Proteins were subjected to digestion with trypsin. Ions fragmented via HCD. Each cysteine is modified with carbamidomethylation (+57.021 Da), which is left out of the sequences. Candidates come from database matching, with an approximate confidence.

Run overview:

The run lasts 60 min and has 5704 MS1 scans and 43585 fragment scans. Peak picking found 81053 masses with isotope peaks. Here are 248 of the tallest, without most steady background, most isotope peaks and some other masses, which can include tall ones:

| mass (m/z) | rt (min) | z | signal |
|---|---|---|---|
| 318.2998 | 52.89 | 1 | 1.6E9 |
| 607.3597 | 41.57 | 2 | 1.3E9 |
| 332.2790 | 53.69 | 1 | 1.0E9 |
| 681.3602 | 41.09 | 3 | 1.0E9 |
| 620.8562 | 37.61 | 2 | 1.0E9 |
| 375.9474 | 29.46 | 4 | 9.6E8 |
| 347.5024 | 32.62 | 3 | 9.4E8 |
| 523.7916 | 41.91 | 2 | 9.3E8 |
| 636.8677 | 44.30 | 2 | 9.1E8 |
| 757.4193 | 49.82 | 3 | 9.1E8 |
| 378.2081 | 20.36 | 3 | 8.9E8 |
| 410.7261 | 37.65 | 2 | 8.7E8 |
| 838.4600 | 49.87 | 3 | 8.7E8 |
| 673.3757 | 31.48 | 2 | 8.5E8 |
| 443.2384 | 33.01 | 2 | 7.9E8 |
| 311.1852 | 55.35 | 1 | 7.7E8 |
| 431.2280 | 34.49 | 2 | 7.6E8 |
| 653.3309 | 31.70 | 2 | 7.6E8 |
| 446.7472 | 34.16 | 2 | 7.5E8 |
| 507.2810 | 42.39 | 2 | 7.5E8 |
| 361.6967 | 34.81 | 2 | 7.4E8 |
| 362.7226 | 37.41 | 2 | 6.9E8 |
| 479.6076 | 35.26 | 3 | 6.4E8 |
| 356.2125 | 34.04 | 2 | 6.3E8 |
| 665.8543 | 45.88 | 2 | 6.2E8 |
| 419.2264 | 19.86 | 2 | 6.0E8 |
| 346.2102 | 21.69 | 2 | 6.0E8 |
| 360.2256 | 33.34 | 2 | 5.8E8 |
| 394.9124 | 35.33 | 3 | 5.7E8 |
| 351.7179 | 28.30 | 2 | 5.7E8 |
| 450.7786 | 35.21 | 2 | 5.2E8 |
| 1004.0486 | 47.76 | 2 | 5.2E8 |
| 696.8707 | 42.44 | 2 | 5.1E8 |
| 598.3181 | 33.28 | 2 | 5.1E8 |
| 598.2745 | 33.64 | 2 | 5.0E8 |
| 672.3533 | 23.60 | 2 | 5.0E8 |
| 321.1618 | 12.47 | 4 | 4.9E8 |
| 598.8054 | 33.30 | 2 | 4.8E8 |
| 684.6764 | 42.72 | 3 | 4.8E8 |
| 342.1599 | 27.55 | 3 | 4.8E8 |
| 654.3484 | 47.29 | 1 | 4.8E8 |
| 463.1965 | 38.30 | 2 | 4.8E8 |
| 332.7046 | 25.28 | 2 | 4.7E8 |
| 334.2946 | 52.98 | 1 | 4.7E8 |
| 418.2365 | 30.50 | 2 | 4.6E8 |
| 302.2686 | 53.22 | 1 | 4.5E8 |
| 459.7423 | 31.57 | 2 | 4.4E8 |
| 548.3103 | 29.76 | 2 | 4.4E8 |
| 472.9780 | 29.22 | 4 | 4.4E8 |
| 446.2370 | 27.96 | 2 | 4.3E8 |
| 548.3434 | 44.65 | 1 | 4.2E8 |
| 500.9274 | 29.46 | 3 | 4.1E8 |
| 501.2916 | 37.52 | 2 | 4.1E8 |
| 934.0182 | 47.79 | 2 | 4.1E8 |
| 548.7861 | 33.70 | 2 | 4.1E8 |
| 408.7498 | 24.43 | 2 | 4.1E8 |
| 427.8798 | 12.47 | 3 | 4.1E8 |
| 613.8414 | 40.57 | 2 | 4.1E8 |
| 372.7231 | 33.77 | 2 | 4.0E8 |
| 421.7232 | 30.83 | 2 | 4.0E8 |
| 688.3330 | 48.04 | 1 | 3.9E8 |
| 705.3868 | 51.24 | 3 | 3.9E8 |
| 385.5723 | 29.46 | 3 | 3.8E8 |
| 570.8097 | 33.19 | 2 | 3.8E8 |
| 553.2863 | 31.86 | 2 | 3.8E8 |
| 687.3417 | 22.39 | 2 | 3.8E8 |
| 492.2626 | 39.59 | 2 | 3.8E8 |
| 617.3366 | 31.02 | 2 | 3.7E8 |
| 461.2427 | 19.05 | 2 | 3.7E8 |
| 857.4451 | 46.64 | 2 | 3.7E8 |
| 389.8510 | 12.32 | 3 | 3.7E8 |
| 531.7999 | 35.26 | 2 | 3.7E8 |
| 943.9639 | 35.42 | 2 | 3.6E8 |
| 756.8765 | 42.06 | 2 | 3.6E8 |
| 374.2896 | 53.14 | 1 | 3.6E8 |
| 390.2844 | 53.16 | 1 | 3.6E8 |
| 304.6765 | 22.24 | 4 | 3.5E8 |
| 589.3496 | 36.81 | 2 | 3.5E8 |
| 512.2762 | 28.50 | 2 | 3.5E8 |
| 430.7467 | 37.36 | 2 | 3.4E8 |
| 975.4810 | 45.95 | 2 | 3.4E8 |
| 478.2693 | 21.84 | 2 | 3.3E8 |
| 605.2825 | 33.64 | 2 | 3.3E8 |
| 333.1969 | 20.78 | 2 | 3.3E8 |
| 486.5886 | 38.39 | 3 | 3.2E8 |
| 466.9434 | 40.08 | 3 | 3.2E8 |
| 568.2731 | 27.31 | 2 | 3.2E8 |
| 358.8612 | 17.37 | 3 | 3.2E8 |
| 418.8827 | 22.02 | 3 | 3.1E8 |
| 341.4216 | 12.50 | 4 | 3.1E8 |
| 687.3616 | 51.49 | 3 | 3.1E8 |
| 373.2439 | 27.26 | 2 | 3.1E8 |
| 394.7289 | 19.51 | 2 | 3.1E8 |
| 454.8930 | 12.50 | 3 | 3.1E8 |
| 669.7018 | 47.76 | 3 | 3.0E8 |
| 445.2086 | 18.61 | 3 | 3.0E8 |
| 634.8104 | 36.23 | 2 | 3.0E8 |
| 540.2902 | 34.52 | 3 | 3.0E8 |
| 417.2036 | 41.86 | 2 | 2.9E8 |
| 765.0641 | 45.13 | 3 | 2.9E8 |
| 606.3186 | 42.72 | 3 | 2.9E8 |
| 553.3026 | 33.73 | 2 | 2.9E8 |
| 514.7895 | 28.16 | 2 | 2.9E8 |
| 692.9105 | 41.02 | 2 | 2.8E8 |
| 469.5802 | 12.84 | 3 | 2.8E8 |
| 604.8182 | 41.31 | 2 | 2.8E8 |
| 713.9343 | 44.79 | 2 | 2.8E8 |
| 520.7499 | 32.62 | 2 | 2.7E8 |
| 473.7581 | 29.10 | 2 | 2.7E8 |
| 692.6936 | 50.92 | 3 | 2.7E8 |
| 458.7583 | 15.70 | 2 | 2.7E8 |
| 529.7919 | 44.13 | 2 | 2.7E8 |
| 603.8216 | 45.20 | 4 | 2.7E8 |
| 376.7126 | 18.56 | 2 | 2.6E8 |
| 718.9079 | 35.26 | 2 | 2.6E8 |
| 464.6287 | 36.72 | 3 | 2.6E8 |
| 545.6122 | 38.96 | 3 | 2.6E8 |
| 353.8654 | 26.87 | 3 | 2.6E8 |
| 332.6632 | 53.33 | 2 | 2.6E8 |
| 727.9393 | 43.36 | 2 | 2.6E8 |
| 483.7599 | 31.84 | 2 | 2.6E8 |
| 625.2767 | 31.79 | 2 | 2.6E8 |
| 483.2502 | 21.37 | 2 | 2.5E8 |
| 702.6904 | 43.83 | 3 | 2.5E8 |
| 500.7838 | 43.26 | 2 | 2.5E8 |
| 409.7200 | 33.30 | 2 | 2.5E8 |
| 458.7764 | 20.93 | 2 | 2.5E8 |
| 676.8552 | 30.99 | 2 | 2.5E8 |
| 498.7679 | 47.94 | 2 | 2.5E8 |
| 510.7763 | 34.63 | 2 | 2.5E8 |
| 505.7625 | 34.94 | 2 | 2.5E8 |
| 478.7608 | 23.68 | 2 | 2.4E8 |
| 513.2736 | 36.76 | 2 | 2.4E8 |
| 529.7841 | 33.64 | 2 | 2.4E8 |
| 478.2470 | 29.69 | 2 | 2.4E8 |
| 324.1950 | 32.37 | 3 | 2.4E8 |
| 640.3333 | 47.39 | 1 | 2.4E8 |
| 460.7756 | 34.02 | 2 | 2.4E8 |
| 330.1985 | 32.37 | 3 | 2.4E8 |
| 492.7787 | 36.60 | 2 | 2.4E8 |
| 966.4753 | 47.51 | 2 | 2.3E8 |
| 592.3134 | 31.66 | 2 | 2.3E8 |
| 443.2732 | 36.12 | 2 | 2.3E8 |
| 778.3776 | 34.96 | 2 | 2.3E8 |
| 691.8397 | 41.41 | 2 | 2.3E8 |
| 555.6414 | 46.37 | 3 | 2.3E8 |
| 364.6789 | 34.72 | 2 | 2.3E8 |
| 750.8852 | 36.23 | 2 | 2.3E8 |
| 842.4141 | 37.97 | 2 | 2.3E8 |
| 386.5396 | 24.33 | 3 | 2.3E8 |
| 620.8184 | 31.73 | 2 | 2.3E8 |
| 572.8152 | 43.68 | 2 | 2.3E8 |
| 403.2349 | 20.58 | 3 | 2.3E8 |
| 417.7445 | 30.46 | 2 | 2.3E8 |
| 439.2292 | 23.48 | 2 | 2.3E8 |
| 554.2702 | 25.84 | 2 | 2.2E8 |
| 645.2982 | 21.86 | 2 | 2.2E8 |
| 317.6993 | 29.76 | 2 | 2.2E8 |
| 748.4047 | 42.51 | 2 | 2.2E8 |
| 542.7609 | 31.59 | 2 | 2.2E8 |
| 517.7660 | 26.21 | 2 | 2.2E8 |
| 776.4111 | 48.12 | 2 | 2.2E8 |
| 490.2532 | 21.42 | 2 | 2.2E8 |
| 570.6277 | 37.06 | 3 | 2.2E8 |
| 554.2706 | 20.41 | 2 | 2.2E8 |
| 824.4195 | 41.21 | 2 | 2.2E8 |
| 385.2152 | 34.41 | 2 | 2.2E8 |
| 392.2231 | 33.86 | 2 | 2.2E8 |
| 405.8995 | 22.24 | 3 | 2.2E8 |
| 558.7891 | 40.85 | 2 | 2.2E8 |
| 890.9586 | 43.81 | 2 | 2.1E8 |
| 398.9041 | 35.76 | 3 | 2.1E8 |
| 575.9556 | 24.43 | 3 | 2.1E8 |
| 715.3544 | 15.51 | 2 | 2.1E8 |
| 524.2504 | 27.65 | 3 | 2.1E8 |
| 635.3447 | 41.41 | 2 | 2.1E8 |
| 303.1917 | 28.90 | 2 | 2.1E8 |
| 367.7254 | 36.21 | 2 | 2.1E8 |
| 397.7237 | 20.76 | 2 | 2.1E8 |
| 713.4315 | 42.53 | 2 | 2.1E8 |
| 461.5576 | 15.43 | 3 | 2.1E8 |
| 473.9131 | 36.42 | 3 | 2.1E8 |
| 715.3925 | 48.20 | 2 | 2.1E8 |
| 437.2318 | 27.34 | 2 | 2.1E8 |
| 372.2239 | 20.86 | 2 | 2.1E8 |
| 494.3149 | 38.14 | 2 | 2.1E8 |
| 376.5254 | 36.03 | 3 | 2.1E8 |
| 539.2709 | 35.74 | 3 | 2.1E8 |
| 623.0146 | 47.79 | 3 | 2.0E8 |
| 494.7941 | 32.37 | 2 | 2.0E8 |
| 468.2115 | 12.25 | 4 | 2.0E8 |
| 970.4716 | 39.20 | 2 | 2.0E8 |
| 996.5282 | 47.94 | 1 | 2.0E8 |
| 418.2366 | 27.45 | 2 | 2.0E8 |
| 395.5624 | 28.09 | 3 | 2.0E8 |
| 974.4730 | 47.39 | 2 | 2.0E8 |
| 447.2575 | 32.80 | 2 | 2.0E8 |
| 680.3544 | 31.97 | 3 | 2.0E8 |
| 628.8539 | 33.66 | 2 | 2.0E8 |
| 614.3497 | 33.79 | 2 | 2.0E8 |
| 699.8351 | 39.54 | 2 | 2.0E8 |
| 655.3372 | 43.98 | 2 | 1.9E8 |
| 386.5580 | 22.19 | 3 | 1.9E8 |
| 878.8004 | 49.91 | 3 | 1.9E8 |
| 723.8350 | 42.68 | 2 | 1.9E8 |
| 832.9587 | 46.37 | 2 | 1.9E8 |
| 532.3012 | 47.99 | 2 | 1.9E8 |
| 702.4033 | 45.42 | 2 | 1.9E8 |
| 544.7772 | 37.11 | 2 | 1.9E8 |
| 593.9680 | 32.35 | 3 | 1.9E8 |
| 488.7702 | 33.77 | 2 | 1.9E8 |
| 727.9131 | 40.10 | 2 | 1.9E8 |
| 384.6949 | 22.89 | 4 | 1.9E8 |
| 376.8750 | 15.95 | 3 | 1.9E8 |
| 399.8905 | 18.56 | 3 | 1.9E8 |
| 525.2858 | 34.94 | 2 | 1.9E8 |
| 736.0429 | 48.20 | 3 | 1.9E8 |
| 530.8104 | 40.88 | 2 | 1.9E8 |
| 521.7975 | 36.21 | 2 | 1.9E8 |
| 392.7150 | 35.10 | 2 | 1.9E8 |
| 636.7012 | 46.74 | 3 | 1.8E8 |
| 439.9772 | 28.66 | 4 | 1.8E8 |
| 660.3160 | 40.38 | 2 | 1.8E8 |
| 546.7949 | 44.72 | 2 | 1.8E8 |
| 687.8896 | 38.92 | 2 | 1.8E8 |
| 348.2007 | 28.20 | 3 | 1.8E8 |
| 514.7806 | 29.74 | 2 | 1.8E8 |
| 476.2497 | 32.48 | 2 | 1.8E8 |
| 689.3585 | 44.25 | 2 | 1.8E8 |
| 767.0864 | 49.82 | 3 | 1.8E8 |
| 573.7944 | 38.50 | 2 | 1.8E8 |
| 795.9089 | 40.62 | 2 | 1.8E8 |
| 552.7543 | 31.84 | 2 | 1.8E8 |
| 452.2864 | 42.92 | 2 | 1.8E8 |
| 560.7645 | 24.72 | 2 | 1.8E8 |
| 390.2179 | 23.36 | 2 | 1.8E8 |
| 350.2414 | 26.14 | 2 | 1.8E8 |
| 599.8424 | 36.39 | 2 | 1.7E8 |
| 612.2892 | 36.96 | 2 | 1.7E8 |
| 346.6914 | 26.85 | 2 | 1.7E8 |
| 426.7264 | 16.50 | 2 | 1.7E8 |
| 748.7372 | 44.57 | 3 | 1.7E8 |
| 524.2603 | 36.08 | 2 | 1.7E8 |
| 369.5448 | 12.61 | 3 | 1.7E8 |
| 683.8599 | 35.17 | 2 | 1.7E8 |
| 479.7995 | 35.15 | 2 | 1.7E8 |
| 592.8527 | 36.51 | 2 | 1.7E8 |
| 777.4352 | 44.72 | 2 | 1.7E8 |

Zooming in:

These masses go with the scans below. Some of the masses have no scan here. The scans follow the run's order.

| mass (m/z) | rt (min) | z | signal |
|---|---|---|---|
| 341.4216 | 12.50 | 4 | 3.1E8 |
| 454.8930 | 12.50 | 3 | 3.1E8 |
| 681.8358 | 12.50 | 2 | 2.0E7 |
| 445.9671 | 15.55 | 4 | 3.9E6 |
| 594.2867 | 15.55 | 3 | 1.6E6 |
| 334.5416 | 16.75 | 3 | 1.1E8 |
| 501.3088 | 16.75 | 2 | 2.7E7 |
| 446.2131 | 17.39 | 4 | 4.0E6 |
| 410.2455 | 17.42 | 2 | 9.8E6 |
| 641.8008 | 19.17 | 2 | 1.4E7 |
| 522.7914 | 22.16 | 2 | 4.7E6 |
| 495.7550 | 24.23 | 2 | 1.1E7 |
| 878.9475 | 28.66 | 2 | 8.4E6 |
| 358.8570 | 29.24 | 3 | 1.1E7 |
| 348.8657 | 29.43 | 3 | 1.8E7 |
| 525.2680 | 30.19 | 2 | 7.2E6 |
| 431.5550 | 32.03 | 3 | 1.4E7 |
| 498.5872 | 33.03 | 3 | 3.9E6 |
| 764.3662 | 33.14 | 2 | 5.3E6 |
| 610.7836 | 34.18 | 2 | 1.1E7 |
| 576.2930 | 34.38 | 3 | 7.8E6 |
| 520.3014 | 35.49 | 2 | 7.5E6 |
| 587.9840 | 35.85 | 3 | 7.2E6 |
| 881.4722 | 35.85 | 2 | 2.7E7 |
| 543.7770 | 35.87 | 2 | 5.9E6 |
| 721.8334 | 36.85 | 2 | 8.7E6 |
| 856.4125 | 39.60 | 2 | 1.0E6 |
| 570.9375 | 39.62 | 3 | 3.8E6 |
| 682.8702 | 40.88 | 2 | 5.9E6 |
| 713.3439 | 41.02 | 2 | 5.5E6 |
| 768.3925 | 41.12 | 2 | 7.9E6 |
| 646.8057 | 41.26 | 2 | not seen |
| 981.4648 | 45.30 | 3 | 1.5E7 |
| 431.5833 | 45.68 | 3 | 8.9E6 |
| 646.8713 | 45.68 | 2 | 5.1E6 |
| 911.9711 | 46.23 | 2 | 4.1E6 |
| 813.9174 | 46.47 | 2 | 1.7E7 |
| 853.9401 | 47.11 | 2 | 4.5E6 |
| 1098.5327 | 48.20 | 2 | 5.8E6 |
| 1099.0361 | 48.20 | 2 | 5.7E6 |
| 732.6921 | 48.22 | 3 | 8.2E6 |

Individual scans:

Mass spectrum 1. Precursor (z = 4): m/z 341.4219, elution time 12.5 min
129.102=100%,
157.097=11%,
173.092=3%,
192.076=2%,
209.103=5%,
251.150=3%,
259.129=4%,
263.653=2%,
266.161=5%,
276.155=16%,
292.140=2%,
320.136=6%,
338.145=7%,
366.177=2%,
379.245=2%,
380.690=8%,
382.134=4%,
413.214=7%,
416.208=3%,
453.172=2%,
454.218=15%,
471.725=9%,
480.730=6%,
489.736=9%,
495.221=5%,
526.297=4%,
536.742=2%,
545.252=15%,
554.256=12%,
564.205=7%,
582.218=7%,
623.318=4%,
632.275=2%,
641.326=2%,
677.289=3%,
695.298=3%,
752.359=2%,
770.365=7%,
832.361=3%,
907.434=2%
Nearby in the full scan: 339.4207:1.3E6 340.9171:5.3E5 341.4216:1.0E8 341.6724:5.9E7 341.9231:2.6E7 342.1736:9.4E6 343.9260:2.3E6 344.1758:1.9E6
Matched peaks:
129.102  a2
276.155  y2
454.218  y7 2+
545.252  y9-H2O 2+
554.256  y9 2+
157.097  b2
489.736  y8 2+
413.214  y3
770.365  y6
338.145  int EAH
320.136  int EAH-H2O
480.730  y8-H2O 2+
209.103  int AH
495.221  int HEDI
266.161  int HK
382.134  int HED
623.318  y5-H2O
526.297  y4
259.129  y2-NH3
251.150  int IH
907.434  y7
641.326  y5
263.653  y4 2+
752.359  y6-H2O
379.245  int IHK
453.172  int AHED
366.177  int DIH
Interpretation: VGVEAHEDIHKE (99%)

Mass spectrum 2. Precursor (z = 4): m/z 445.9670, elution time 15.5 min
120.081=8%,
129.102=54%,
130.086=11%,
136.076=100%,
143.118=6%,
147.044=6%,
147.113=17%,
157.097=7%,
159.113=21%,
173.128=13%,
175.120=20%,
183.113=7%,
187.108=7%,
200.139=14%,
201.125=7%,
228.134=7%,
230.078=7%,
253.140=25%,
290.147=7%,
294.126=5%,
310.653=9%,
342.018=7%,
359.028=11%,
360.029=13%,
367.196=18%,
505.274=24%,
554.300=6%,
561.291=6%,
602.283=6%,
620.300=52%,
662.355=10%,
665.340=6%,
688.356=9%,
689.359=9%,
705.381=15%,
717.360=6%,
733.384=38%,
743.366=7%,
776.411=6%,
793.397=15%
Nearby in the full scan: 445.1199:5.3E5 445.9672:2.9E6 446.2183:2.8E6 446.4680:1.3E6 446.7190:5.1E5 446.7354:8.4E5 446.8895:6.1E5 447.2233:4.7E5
Matched peaks:
136.076  Y immonium
620.300  y5
733.384  y6
253.140  y4 2+
505.274  y4
175.120  y1
367.196  y6 2+
200.139  int NI-CO
310.653  y5 2+
290.147  y2
230.078  int DN
228.134  int NI
Interpretation: YKDQNGDNIIDSKDR (90%)

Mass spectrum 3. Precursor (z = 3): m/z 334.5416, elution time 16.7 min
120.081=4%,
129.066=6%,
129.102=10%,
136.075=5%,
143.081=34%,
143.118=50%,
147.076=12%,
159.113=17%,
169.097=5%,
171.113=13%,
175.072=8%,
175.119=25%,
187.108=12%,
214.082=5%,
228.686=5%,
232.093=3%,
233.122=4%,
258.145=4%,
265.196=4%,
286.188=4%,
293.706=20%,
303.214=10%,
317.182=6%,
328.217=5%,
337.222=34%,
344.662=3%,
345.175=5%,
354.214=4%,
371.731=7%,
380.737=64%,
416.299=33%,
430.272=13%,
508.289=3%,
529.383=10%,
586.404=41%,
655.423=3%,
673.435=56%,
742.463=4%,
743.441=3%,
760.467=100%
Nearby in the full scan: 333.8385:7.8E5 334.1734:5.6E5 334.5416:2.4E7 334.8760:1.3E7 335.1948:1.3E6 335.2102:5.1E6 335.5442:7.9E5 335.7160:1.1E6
Matched peaks:
760.467  y7
380.737  y7 2+
673.435  y6
143.118  int AV-CO
586.404  y5
143.081  b2
337.222  y6 2+
416.299  y3
175.119  y1
293.706  y5 2+
159.113  int VS-CO
171.113  int AV
430.272  y8 2+
187.108  int VS
147.076  int SS-CO
529.383  y4
303.214  y2
175.072  int SS
371.731  y7-H2O 2+
328.217  y6-H2O 2+
214.082  int SSG-H2O
345.175  int AVSS
169.097  int VS-H2O
742.463  y7-H2O
265.196  y4 2+
286.188  y2-NH3
258.145  int AVS
232.093  int SSG
743.441  y7-NH3
655.423  y6-H2O
Interpretation: AAVSSGIIKR (99%)

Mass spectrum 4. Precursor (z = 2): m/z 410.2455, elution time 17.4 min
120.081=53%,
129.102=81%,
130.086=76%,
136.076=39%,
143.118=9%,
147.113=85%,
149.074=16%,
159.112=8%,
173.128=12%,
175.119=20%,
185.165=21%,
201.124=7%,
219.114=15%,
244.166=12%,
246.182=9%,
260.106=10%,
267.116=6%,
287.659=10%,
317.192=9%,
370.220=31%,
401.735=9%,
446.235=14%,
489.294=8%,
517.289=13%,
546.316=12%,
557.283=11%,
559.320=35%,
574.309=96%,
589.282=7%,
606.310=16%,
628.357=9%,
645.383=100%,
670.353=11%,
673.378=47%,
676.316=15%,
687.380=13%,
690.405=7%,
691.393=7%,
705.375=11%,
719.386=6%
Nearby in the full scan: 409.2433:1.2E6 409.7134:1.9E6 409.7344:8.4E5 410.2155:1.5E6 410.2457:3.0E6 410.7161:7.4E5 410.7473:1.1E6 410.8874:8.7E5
Matched peaks:
645.383  a6
574.309  b5
147.113  y1
129.102  y1-H2O
130.086  y1-NH3
120.081  F immonium
673.378  b6
370.220  b3
517.289  b4
546.316  a5
557.283  b5-NH3
287.659  b5 2+
401.735  prec-NH3 2+
246.182  y2
489.294  a4
Interpretation: RVNFGVK (65%)

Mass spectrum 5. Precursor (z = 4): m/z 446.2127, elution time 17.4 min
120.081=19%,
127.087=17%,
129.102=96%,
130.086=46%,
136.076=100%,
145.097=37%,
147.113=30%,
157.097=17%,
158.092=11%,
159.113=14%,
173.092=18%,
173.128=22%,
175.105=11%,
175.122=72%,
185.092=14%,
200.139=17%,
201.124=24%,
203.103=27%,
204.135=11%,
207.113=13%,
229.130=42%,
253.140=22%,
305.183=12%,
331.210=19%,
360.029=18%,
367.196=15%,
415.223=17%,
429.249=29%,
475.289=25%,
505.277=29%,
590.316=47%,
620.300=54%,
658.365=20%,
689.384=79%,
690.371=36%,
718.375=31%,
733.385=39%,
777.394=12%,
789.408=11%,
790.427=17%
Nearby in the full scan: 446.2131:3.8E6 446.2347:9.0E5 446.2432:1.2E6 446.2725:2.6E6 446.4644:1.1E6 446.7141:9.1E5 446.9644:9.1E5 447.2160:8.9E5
Compared with scan 2, the neutral mass is about 0.98 Da heavier. Recurring here: scan 2's y1, y4, y4 2+, y5, y6 and y6 2+.
Matched peaks:
136.076  Y immonium
175.122  y1
620.300  y5
733.385  y6
505.277  y4
253.140  y4 2+
415.223  y7-NH3 2+
367.196  y6 2+
158.092  y1-NH3
Interpretation: YKDQN(deam)GDNIIDSKDR (55%) / YKDQNGDN(deam)IIDSKDR (10%)

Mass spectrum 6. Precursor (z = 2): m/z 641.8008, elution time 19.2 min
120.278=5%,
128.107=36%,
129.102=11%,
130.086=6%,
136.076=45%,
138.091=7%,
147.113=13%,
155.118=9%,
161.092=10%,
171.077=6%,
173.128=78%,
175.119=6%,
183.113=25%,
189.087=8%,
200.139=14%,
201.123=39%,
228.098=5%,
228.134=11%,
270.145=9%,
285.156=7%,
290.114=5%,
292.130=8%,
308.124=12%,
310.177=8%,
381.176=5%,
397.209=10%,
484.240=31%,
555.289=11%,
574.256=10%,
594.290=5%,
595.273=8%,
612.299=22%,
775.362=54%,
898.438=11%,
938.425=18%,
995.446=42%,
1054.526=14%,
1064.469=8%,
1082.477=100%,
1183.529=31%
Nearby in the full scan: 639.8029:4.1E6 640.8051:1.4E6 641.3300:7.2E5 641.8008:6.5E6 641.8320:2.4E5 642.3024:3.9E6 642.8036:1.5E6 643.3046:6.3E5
Matched peaks:
1082.477  y9
173.128  a2
775.362  y6
136.076  Y immonium
995.446  y8
201.123  b2
1183.529  y10
484.240  y4
183.113  b2-H2O
612.299  y5
938.425  y7
147.113  y1
308.124  int SGY
129.102  y1-H2O
397.209  y3
161.092  int TS-CO
270.145  b3-H2O
189.087  int TS
595.273  y5-NH3
310.177  y2
1064.469  y9-H2O
292.130  int YQ
171.077  int TS-H2O
130.086  y1-NH3
594.290  y5-H2O
290.114  int SGY-H2O
Interpretation: VTSGYYQSSYK (99%)

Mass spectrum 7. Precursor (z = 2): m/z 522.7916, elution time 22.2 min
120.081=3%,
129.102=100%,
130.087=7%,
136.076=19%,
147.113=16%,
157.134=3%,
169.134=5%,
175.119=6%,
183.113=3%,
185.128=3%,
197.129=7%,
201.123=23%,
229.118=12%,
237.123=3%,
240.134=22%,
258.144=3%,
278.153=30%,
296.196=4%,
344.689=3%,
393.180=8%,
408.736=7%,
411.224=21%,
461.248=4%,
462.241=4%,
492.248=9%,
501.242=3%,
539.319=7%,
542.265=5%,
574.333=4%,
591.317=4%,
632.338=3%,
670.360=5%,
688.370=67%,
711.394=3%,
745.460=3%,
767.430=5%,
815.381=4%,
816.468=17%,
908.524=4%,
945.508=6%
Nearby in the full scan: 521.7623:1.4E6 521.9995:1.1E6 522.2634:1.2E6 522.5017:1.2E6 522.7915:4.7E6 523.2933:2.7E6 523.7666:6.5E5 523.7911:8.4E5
Matched peaks:
129.102  y1-H2O
688.370  y6
278.153  y2
201.123  a2
240.134  int EK-H2O
411.224  int PVVD
816.468  y7
147.113  y1
229.118  b2
492.248  y4
393.180  y3
197.129  int PV
408.736  y7 2+
130.087  y1-NH3
945.508  y8
767.430  b7
169.134  int PV-CO
670.360  y6-H2O
542.265  int PVVDM
296.196  int PVV
591.317  y5
344.689  y6 2+
258.144  int EK
Interpretation: VEKPVVDMK (99%)

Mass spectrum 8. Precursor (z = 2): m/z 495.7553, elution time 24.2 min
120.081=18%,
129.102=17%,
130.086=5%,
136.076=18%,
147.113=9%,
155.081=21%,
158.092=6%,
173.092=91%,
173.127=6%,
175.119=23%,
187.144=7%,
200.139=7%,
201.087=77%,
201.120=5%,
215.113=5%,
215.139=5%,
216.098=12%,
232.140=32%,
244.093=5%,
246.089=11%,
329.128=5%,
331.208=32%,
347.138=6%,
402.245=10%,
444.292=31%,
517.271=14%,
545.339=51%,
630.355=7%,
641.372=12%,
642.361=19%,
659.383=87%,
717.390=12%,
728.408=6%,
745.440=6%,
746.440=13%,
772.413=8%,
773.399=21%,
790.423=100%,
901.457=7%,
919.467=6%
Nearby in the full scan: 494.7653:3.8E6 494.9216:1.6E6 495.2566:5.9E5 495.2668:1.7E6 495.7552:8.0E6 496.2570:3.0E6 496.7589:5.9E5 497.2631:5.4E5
Matched peaks:
790.423  y7
173.092  a2
659.383  y6
201.087  b2
545.339  y5
232.140  y2
331.208  y3
444.292  y4
175.119  y1
773.399  y7-NH3
642.361  y6-NH3
641.372  y6-H2O
216.098  int NT
246.089  int MN
772.413  y7-H2O
187.144  int TL-CO
901.457  y8-H2O
158.092  y1-NH3
347.138  int MNT
919.467  y8
215.113  y2-NH3
215.139  int TL
329.128  int MNT-H2O
Interpretation: AEMNTLVGR (99%)

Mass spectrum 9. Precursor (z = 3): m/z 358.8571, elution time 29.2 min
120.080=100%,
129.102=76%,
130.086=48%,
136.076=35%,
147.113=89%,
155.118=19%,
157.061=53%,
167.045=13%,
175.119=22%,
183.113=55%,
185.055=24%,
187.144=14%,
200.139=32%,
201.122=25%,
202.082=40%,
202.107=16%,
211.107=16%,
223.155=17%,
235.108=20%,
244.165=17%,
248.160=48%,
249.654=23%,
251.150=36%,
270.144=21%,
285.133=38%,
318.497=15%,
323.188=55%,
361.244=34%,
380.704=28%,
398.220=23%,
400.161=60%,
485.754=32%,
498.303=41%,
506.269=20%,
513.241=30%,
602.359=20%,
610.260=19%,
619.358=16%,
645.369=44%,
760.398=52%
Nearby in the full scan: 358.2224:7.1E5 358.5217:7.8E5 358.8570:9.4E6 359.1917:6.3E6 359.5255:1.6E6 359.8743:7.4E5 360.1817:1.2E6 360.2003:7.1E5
Matched peaks:
120.080  F immonium
147.113  y1
129.102  y1-H2O
400.161  int DFH
323.188  y5 2+
760.398  y6
248.160  y2
130.086  y1-NH3
645.369  y5
498.303  y4
202.082  b2
285.133  int FH
251.150  int HI
361.244  y3
485.754  y8-NH3 2+
513.241  int LDFH
380.704  y6 2+
185.055  b2-NH3
398.220  int FHI
249.654  y4 2+
223.155  int HI-CO
Interpretation: SNLDFHITK (75%)

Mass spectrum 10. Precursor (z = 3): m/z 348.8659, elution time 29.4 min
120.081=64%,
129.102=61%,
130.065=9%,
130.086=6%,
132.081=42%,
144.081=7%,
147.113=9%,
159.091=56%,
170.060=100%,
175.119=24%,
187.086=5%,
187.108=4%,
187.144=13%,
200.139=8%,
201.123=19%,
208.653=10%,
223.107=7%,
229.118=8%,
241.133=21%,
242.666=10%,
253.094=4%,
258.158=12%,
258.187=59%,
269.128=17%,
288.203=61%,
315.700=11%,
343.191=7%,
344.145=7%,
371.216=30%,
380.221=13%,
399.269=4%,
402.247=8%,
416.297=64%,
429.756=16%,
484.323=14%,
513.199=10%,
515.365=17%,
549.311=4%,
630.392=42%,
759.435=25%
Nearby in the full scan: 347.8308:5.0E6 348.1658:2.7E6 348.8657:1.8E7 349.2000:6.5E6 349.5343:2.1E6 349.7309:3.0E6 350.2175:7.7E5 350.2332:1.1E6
Matched peaks:
416.297  y3
288.203  y2
258.187  y4 2+
159.091  W immonium
630.392  y5
371.216  y6-H2O 2+
759.435  y6
175.119  y1
201.123  int VE-CO
515.365  y4
429.756  y7 2+
380.221  y6 2+
258.158  a2
315.700  y5 2+
208.653  y3 2+
229.118  int VE
200.139  y3-NH3 2+
344.145  int VED
343.191  prec-NH3 3+
399.269  y3-NH3
Interpretation: WVEDVKLR (99%)

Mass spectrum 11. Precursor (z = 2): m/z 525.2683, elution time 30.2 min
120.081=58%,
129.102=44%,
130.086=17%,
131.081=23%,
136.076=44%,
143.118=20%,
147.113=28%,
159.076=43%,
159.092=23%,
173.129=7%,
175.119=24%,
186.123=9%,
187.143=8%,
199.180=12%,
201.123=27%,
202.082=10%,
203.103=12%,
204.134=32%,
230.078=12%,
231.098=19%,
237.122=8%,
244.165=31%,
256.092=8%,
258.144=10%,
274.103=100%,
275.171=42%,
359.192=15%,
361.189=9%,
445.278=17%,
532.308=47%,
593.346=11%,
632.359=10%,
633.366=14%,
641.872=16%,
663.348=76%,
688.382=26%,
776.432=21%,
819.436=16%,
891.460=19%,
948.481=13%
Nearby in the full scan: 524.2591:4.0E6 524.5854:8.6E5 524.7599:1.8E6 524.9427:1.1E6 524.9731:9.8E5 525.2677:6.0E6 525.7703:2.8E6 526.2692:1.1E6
Matched peaks:
274.103  b3
663.348  y7
532.308  y6
129.102  y1-H2O
159.076  b2
275.171  y3
204.134  y2
147.113  y1
131.081  a2
776.432  y8
891.460  y9
445.278  y5
130.086  y1-NH3
948.481  y10
258.144  y3-NH3
186.123  y2-H2O
256.092  b3-H2O
Interpretation: TGDIMSGIAGK (99%)

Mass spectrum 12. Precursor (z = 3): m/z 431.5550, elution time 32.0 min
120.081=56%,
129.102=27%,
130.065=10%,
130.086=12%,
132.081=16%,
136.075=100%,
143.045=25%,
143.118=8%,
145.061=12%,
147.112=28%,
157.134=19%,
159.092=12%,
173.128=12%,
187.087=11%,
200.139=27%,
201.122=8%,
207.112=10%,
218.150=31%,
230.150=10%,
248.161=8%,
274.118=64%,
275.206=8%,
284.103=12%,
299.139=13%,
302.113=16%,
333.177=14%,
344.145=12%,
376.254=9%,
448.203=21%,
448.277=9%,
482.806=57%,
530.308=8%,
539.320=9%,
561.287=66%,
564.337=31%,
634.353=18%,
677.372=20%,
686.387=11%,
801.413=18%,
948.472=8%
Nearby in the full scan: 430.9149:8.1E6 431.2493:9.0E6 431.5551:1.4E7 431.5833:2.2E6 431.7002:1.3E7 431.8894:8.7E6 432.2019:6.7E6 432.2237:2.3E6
Matched peaks:
136.075  Y immonium
120.081  F immonium
147.112  y1
129.102  y1-H2O
801.413  y6
130.086  y1-NH3
173.128  a2
686.387  y5
230.150  a3
539.320  y4
376.254  y3
948.472  y7
201.122  b2
275.206  y2
Interpretation: LSGSFDFYTKK (99%)

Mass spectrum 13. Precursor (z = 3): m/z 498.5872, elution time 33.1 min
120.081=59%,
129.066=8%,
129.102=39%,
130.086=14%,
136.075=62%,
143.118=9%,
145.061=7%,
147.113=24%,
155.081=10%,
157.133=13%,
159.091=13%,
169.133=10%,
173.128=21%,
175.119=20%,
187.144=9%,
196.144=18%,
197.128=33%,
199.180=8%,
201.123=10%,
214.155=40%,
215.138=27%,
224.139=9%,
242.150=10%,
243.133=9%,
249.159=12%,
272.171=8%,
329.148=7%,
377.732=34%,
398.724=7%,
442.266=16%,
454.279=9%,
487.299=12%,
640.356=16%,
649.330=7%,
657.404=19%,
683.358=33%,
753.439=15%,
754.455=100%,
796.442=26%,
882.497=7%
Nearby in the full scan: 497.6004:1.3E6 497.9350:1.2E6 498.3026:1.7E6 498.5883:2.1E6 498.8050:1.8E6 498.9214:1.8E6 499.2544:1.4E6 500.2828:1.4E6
Matched peaks:
136.075  Y immonium
683.358  y6
796.442  y7
175.119  y1
398.724  y7 2+
145.061  b2
Interpretation: SGNYYILGSIHNR (65%)

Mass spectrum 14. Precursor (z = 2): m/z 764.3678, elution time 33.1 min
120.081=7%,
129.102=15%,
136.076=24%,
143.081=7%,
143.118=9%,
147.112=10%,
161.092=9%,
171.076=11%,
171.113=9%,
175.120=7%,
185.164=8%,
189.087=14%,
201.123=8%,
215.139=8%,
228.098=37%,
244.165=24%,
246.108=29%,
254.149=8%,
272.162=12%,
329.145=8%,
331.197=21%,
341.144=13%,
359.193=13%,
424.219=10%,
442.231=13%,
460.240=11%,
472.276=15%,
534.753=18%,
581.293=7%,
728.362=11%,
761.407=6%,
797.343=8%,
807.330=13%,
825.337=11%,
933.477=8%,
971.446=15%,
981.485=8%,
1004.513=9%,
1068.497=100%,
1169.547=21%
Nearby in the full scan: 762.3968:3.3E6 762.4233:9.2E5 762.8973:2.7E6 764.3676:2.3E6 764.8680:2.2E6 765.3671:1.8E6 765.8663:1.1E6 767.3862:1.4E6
Matched peaks:
1068.497  y10
228.098  b3-H2O
246.108  b3
136.076  Y immonium
244.165  y2
331.197  a4
1169.547  y11
534.753  y10 2+
971.446  y9
129.102  y1-H2O
189.087  b2
359.193  b4
341.144  int PGAD
442.231  b5-H2O
272.162  int GLT
460.240  b5
728.362  y6
171.076  b2-H2O
147.112  y1
143.118  int GL-CO
171.113  int GL
161.092  a2
254.149  int GLT-H2O
215.139  int LT
120.081  F immonium
581.293  y5
Interpretation: TSGLTPGADFSSYPK (98%)

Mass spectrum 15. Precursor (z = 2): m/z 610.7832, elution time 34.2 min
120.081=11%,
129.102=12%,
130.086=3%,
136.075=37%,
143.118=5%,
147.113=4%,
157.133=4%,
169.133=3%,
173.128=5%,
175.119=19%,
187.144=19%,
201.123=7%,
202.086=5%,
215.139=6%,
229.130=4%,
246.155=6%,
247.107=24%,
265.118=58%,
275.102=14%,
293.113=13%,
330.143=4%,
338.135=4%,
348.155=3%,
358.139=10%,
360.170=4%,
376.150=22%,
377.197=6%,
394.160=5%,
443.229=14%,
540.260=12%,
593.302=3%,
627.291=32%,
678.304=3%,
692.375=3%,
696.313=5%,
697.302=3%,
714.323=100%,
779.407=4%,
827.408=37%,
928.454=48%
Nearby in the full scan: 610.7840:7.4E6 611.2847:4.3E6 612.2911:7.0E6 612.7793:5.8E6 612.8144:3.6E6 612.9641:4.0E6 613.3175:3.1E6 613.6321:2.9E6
Matched peaks:
714.323  y6
265.118  a2
928.454  y8
136.075  Y immonium
827.408  y7
627.291  y5
376.150  b3-H2O
175.119  y1
187.144  int TL-CO
275.102  b2-H2O
293.113  b2
540.260  y4
201.123  int LS
215.139  int TL
377.197  y3
246.155  y2
394.160  b3
173.128  int LS-CO
696.313  y6-H2O
229.130  y2-NH3
338.135  int SSY
360.170  y3-NH3
697.302  y6-NH3
Interpretation: EYTLSSYMAR (99%)

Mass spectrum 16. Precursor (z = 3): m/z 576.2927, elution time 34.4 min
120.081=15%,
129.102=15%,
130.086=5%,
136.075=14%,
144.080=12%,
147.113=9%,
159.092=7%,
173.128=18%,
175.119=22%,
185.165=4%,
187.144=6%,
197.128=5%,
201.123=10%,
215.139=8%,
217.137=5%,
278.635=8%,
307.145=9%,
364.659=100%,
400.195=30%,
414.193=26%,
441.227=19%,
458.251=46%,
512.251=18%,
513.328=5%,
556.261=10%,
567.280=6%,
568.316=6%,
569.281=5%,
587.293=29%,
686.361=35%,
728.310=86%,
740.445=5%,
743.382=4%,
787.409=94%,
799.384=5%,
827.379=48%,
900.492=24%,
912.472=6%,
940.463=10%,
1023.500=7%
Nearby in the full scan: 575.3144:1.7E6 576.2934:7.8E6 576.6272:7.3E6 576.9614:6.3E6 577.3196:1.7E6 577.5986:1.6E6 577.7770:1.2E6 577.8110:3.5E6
Matched peaks:
364.659  b6 2+
787.409  y6
728.310  b6
827.379  b7
458.251  y3
686.361  y5
587.293  y4
414.193  b7 2+
900.492  y7
175.119  y1
512.251  b9-H2O 2+
173.128  int TV-CO
120.081  F immonium
144.080  b2-NH3 2+
201.123  int TV
556.261  b4
940.463  b8
307.145  b5 2+
278.635  b4 2+
215.139  int IT
159.092  W immonium
1023.500  b9-H2O
912.472  a8
187.144  int IT-CO
569.281  y4-H2O
197.128  int IT-H2O
799.384  a7
Interpretation: RFHDGDVITVEPWR (75%)

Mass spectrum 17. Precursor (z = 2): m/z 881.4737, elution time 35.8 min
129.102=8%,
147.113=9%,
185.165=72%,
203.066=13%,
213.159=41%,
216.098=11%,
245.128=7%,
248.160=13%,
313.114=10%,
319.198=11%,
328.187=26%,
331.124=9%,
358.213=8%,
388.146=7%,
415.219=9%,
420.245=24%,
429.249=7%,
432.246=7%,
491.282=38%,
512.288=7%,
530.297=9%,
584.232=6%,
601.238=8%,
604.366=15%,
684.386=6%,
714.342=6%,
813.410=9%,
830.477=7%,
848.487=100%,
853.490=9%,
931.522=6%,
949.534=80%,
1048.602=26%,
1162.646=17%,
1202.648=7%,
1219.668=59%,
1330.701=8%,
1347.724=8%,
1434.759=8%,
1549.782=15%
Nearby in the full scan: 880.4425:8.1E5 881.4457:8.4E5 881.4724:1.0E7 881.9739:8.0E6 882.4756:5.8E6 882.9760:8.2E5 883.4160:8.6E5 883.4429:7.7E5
Matched peaks:
848.487  y8
949.534  y9
185.165  a2
1219.668  y12
213.159  b2
491.282  y5
1048.602  y10
328.187  b3
420.245  y4
1162.646  y11
1549.782  y15
604.366  y6
248.160  y2
203.066  int DS
319.198  y3
216.098  int SQ
313.114  int DSQ-H2O
415.219  b4
813.410  b8
331.124  int DSQ
530.297  int PFIAT
147.113  y1
358.213  int PFI
1330.701  y13-NH3
129.102  y1-H2O
1434.759  y14
1347.724  y13
429.249  int PFIA
245.128  int PF
1202.648  y12-NH3
388.146  int DSQG
830.477  y8-H2O
714.342  b7
931.522  y9-H2O
Interpretation: IVDSQGNVTPFIATATK (99%)

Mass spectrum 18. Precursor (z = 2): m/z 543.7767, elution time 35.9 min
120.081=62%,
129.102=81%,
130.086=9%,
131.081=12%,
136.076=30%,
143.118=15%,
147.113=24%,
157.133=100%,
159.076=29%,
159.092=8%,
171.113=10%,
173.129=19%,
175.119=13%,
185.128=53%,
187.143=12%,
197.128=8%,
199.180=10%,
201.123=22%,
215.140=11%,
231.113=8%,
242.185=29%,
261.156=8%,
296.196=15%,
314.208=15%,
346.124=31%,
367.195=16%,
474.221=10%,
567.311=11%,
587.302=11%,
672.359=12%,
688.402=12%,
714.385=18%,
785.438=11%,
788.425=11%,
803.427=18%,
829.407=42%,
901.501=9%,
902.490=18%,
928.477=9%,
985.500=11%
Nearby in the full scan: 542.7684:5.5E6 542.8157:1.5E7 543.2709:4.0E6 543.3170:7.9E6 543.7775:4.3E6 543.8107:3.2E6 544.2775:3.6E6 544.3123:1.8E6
Matched peaks:
129.102  y1-H2O
120.081  F immonium
829.407  y7
136.076  Y immonium
159.076  b2
147.113  y1
714.385  y6
367.195  y3
131.081  a2
567.311  y5
985.500  y9
130.086  y1-NH3
928.477  y8
Interpretation: TGVDFSLGYK (99%)

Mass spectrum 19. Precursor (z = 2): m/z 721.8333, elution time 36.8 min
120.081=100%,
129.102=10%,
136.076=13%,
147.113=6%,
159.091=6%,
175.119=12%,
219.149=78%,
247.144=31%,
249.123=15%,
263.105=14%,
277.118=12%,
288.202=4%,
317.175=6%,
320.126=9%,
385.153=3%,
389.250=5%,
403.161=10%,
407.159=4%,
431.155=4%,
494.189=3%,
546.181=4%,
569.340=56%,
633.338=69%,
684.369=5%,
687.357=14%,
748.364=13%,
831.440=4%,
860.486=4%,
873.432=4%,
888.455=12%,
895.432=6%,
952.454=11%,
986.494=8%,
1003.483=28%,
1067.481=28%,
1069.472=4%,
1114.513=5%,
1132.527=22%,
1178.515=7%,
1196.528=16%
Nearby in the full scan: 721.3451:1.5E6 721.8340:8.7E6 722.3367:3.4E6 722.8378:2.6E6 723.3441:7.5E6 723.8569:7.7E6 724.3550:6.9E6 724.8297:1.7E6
Matched peaks:
120.081  F immonium
219.149  a2
633.338  y5
569.340  y5-CH4SO
247.144  b2
1067.481  y9
1003.483  y9-CH4SO
1132.527  y10-CH4SO
1196.528  y10
249.123  int FE-CO
748.364  y6
277.118  int FE
175.119  y1
888.455  y8-CH4SO
952.454  y8
320.126  int N(deam)GF
1178.515  y10-H2O
895.432  y7
684.369  y6-CH4SO
389.250  y3
288.202  y2
831.440  y7-CH4SO
Interpretation: VFEN(deam)GFDPM(ox)TLR (95%) / VFEN(deam)GFDP(ox)MTLR (5%)

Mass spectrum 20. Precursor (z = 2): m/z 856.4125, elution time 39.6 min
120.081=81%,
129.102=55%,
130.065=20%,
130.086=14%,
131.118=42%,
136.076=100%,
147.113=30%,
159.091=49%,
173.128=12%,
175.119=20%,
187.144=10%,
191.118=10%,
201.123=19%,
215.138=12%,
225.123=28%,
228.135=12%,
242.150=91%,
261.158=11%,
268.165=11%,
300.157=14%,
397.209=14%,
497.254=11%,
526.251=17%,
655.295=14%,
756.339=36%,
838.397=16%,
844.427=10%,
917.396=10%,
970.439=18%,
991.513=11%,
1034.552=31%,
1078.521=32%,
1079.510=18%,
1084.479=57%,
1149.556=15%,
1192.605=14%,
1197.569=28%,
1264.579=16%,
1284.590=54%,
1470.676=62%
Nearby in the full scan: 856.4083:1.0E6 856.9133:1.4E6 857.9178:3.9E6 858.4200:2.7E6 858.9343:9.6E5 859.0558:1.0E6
Matched peaks:
136.076  Y immonium
120.081  F immonium
129.102  y1-H2O
1078.521  y8
147.113  y1
1264.579  b11
1149.556  y9
300.157  b3
130.086  y1-NH3
Interpretation: ADIFDAPEYIEYHK via the M+1 peak (70%)

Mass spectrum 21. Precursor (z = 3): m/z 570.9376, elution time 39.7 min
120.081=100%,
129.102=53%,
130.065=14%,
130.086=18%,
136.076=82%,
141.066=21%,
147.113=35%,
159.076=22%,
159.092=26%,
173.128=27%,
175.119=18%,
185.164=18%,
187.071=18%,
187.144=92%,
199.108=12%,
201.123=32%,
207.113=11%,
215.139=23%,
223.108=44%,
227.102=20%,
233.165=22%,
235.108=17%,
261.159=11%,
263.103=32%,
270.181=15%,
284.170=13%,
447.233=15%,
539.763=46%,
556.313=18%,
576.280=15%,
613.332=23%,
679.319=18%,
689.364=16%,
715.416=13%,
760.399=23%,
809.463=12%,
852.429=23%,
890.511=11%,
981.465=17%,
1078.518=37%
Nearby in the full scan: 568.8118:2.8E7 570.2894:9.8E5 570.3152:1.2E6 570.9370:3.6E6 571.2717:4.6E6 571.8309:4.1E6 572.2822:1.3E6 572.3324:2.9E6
Matched peaks:
120.081  F immonium
136.076  Y immonium
129.102  y1-H2O
539.763  y8 2+
1078.518  y8
147.113  y1
263.103  int FD
852.429  y6
233.165  int IF-CO
159.076  a2
227.102  int PE
187.071  b2
130.086  y1-NH3
235.108  int FD-CO
981.465  y7
689.364  y5
576.280  y4
447.233  y3
284.170  y2
199.108  int PE-CO
261.159  int IF
Interpretation: ADIFDAPEYIEYHK (99%)

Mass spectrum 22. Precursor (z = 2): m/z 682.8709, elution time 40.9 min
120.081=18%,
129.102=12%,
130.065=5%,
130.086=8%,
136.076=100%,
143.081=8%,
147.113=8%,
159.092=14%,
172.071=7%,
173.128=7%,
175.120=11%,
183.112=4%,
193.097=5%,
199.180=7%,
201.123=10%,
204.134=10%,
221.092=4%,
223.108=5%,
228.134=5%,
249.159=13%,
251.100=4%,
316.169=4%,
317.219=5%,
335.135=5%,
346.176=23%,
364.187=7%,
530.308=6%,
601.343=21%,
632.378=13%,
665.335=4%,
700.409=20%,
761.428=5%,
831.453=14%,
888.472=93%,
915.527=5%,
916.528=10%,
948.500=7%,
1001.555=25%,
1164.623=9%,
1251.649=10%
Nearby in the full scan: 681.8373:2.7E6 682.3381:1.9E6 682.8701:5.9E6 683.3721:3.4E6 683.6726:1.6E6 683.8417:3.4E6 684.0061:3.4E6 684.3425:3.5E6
Matched peaks:
136.076  Y immonium
888.472  y8
1001.555  y9
346.176  b3-H2O
601.343  y5
700.409  y6
831.453  y7
175.120  y1
1251.649  y11
201.123  b2
1164.623  y10
173.128  a2
364.187  b3
530.308  y4
228.134  int NI
183.112  b2-H2O
665.335  b6
Interpretation: ISYIGMVAQNIR (99%)

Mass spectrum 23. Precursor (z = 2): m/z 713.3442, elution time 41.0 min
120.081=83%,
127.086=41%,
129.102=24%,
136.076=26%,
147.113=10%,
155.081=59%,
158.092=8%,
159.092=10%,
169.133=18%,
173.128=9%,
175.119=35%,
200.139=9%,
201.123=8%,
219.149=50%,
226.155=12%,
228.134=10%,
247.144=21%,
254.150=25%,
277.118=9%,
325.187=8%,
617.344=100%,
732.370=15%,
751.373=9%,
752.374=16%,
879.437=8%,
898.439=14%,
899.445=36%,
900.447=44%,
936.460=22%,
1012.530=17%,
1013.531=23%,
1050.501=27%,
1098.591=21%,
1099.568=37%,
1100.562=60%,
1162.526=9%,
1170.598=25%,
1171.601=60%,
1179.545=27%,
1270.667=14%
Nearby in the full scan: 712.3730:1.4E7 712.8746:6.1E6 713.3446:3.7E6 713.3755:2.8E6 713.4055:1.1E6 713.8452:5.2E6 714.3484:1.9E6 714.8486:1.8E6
Relative to scan 19, the neutral mass is about 16.98 Da lighter. The peaks in common include that scan's b2 and y1. Shifted by that mass: scan 19's y9 to 1050.501, y10 to 1179.545.
Matched peaks:
617.344  y5
120.081  F immonium
219.149  a2
175.119  y1
1050.501  y9
1179.545  y10
936.460  y8
247.144  b2
732.370  y6
1162.526  y10-NH3
879.437  y7
158.092  y1-NH3
Interpretation: VFENGFDPMTLR (99%)

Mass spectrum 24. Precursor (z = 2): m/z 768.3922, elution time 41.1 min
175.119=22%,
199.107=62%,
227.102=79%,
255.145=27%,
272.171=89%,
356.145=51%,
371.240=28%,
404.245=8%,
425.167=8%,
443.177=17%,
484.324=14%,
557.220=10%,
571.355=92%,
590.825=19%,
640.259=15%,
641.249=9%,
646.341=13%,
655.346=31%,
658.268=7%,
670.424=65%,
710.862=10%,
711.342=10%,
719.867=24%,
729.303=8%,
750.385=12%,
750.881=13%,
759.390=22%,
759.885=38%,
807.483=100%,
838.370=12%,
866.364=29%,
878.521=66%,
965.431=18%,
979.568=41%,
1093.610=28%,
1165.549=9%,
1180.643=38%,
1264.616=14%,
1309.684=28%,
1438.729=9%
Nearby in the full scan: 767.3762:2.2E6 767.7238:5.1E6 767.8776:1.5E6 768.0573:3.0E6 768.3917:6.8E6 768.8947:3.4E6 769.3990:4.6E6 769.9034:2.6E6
Matched peaks:
807.483  y7
571.355  y5
272.171  y2
227.102  b2
878.521  y8
670.424  y6
199.107  a2
356.145  b3
979.568  y9
1180.643  y11
759.885  prec-NH3 2+
655.346  y12 2+
866.364  b8
1309.684  y12
371.240  y3
1093.610  y10
255.145  y2-NH3
719.867  y13 2+
759.390  prec-H2O 2+
175.119  y1
590.825  y11 2+
965.431  b9
443.177  b4
640.259  b6-H2O
1264.616  b12
484.324  y4
646.341  y12-H2O 2+
838.370  a8
710.862  y13-H2O 2+
557.220  b5
1438.729  y13
1165.549  b11
404.245  y7 2+
729.303  b7
425.167  b4-H2O
658.268  b6
Interpretation: PEESNTAHVSLVPR (99%)

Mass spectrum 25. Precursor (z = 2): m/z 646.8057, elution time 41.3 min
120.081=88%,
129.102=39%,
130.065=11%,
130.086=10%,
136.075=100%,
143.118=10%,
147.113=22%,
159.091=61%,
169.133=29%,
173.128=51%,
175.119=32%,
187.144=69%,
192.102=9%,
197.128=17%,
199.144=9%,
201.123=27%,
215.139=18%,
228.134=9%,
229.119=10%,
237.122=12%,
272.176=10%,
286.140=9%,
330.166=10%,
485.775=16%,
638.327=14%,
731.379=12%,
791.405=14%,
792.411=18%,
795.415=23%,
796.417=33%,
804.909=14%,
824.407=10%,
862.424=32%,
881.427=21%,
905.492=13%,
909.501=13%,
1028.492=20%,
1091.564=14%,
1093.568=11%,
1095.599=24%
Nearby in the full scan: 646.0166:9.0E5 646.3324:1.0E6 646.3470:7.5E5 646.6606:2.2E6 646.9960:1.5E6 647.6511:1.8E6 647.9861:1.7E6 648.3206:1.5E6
Matched peaks:
136.075  Y immonium
120.081  F immonium
159.091  W immonium
175.119  y1
881.427  y7
1028.492  y8
638.327  y5
237.122  a2
824.407  y6
Interpretation: YTFGWTNTFR (90%)

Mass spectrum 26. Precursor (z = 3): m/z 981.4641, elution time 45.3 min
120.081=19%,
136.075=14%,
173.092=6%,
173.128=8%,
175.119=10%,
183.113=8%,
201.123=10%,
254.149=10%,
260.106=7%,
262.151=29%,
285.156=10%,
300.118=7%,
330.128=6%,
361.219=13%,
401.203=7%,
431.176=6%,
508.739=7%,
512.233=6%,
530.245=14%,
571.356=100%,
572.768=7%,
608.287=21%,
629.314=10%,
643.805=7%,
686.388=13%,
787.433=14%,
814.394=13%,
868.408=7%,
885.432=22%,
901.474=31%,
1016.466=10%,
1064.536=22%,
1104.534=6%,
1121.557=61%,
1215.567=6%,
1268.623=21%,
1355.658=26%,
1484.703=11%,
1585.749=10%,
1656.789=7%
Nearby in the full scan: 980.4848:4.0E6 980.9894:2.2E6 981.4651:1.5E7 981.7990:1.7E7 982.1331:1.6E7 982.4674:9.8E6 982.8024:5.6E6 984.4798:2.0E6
Matched peaks:
571.356  y5
1121.557  y10
901.474  y8
262.151  y2
1355.658  y12
1064.536  y9
885.432  b9
1268.623  y11
120.081  F immonium
787.433  y7
530.245  b5
136.075  Y immonium
686.388  y6
814.394  b8
361.219  y3
1484.703  y13
175.119  y1
201.123  b2
629.314  b6
1585.749  y14
285.156  int VNA
254.149  b3-H2O
1016.466  b10
173.128  a2
183.113  b2-H2O
260.106  int MQ
1656.789  y15
401.203  b4
868.408  b9-NH3
1215.567  b12
431.176  int TAEE
1104.534  y10-NH3
173.092  int TA
330.128  int AEE
512.233  b5-H2O
Interpretation: VTAEEVNAAMQAAATESFGYNTDPIVSR (99%)

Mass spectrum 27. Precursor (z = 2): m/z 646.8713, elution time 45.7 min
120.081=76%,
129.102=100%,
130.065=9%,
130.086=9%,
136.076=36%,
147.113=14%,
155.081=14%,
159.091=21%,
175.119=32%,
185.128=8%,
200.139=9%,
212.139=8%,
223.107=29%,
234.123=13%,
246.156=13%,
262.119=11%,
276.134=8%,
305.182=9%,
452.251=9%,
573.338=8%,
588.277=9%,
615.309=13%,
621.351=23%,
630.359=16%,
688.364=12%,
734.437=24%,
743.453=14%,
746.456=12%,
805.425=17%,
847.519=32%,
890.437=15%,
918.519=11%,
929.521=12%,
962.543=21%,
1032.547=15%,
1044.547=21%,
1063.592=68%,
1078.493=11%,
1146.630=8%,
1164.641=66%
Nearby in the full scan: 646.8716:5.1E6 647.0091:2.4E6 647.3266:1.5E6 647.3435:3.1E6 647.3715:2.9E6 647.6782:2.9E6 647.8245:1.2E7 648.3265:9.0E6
Matched peaks:
120.081  F immonium
1063.592  y8
1164.641  y9
847.519  y6
175.119  y1
734.437  y5
621.351  y4
159.091  W immonium
962.543  y7
212.139  b2-H2O
1146.630  y9-H2O
Interpretation: KTTDLLFWLR (99%)

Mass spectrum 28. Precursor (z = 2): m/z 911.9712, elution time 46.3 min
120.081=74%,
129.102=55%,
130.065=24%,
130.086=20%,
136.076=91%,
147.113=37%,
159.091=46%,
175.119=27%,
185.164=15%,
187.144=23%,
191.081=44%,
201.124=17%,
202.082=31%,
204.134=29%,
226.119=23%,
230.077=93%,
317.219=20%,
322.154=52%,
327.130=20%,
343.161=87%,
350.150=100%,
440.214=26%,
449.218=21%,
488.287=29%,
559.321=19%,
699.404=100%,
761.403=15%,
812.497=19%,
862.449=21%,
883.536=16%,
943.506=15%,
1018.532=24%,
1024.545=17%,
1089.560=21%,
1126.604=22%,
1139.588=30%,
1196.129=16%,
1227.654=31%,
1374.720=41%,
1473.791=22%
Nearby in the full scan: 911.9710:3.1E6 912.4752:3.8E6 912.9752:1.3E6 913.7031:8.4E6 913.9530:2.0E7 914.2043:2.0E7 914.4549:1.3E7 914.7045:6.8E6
Matched peaks:
350.150  b2
699.404  y6
230.077  int ND
136.076  Y immonium
343.161  int NDL
120.081  F immonium
129.102  y1-H2O
322.154  a2
159.091  W immonium
1374.720  y12
147.113  y1
1227.654  y11
202.082  int ND-CO
440.214  int LPND
1473.791  y13
1126.604  y10
449.218  b3
130.086  y1-NH3
327.130  int PND
812.497  y7
883.536  y8
Interpretation: YWVFTDQALPNDLIK (99%)

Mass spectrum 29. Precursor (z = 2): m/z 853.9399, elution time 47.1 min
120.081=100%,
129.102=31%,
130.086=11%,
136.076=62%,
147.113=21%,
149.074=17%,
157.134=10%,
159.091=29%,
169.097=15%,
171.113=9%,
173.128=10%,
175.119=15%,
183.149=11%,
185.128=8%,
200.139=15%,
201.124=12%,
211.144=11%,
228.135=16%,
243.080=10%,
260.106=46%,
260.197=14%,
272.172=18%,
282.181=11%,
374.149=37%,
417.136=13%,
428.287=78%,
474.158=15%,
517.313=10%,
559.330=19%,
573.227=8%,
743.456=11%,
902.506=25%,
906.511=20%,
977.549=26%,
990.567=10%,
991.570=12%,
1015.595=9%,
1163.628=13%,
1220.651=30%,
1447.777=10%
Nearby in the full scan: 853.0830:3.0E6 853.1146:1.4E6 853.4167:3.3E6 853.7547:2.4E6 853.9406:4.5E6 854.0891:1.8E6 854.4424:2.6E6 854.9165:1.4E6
Matched peaks:
428.287  y4
136.076  Y immonium
260.106  b2
374.149  b3
129.102  y1-H2O
1220.651  y11
159.091  W immonium
977.549  y9
147.113  y1
906.511  y8
559.330  y5
228.135  int NL
200.139  int NL-CO
169.097  int PA
260.197  y2
1163.628  y10
130.086  y1-NH3
282.181  int PAI
743.456  y7
243.080  b2-NH3
1447.777  y13
157.134  int AL-CO
171.113  int LG
185.128  int AL
Interpretation: MQNLGWAYALMPAIK (99%)

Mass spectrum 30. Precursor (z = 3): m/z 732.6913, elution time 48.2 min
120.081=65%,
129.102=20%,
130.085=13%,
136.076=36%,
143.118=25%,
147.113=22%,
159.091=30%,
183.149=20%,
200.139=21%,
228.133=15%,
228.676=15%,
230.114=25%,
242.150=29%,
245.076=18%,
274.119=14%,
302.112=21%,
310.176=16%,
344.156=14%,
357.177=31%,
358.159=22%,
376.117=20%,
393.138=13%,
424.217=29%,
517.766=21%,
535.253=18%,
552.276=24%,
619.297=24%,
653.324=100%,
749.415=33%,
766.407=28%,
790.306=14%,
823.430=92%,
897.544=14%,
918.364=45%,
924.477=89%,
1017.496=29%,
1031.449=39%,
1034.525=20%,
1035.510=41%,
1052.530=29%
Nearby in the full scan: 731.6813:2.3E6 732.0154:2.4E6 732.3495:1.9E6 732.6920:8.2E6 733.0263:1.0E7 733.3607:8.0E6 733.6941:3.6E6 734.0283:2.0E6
Matched peaks:
653.324  y5
823.430  y7
924.477  y8
918.364  b8
1035.510  y9-NH3
1031.449  b9
136.076  Y immonium
357.177  b4
159.091  W immonium
242.150  b3
424.217  y3
1052.530  y9
766.407  y6
230.114  int QT
552.276  y4
147.113  y1
358.159  int DEL
302.112  int DW
517.766  y9-H2O 2+
376.117  int MDE
129.102  y1-H2O
535.253  y4-NH3
245.076  int DE
310.176  y2
344.156  int TQN
274.119  int DW-CO
130.085  y1-NH3
Interpretation: AGIDWMDELLQTGITQNYK (99%)

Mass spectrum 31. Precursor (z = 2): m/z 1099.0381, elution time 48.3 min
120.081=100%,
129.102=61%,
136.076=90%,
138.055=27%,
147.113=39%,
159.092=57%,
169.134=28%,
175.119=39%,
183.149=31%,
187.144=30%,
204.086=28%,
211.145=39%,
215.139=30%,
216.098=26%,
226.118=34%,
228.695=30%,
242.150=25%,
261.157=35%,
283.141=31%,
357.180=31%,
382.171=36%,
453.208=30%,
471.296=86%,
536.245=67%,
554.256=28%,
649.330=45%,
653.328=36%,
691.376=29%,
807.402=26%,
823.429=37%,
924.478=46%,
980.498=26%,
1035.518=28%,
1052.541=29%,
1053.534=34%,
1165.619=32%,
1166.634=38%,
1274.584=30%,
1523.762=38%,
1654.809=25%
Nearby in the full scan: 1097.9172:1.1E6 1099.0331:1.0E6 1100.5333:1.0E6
Matched peaks:
136.076  Y immonium
129.102  y1-H2O
159.092  W immonium
924.478  y8
147.113  y1
823.429  y7
653.328  y5
1165.619  y10
357.180  b4
1052.541  y9
1035.518  y9-NH3
242.150  b3
Interpretation: AGIDWMDELLQTGITQNYK via the M+1 peak (90%)

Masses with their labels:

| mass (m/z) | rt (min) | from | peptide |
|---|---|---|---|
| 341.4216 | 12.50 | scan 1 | VGVEAHEDIHKE |
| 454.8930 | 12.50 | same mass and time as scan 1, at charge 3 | VGVEAHEDIHKE |
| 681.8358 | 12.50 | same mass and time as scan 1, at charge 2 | VGVEAHEDIHKE |
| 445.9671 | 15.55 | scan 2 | YKDQNGDNIIDSKDR |
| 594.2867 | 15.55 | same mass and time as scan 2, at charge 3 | YKDQNGDNIIDSKDR |
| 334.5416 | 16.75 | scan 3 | AAVSSGIIKR |
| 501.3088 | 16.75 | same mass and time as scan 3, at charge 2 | AAVSSGIIKR |
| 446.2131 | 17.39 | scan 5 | YKDQN(deam)GDNIIDSKDR (uncertain) |
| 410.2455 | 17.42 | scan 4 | RVNFGVK (uncertain) |
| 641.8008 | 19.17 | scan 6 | VTSGYYQSSYK |
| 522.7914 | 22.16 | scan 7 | VEKPVVDMK |
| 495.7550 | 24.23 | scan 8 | AEMNTLVGR |
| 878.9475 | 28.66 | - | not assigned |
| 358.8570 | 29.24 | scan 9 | SNLDFHITK (uncertain) |
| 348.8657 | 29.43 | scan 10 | WVEDVKLR |
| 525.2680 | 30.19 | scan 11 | TGDIMSGIAGK |
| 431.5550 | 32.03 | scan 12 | LSGSFDFYTKK |
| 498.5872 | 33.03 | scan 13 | SGNYYILGSIHNR (uncertain) |
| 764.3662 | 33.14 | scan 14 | TSGLTPGADFSSYPK |
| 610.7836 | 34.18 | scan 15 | EYTLSSYMAR |
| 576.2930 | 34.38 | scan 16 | RFHDGDVITVEPWR (uncertain) |
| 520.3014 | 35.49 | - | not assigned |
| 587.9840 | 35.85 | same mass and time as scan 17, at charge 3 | IVDSQGNVTPFIATATK |
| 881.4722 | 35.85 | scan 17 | IVDSQGNVTPFIATATK |
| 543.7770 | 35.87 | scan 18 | TGVDFSLGYK |
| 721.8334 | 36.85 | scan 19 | VFEN(deam)GFDPM(ox)TLR (site uncertain) |
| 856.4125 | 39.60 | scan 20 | ADIFDAPEYIEYHK via the M+1 peak (uncertain) |
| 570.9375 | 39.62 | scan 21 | ADIFDAPEYIEYHK |
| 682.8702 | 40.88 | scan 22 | ISYIGMVAQNIR |
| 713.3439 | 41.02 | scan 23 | VFENGFDPMTLR |
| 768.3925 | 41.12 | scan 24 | PEESNTAHVSLVPR |
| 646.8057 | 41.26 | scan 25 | YTFGWTNTFR |
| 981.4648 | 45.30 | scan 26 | VTAEEVNAAMQAAATESFGYNTDPIVSR |
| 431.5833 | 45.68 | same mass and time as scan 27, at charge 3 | KTTDLLFWLR |
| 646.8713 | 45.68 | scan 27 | KTTDLLFWLR |
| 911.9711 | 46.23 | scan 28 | YWVFTDQALPNDLIK |
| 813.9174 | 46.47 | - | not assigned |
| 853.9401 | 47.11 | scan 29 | MQNLGWAYALMPAIK |
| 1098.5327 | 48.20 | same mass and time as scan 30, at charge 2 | AGIDWMDELLQTGITQNYK |
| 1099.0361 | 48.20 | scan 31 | AGIDWMDELLQTGITQNYK via the M+1 peak |
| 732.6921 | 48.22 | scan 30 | AGIDWMDELLQTGITQNYK |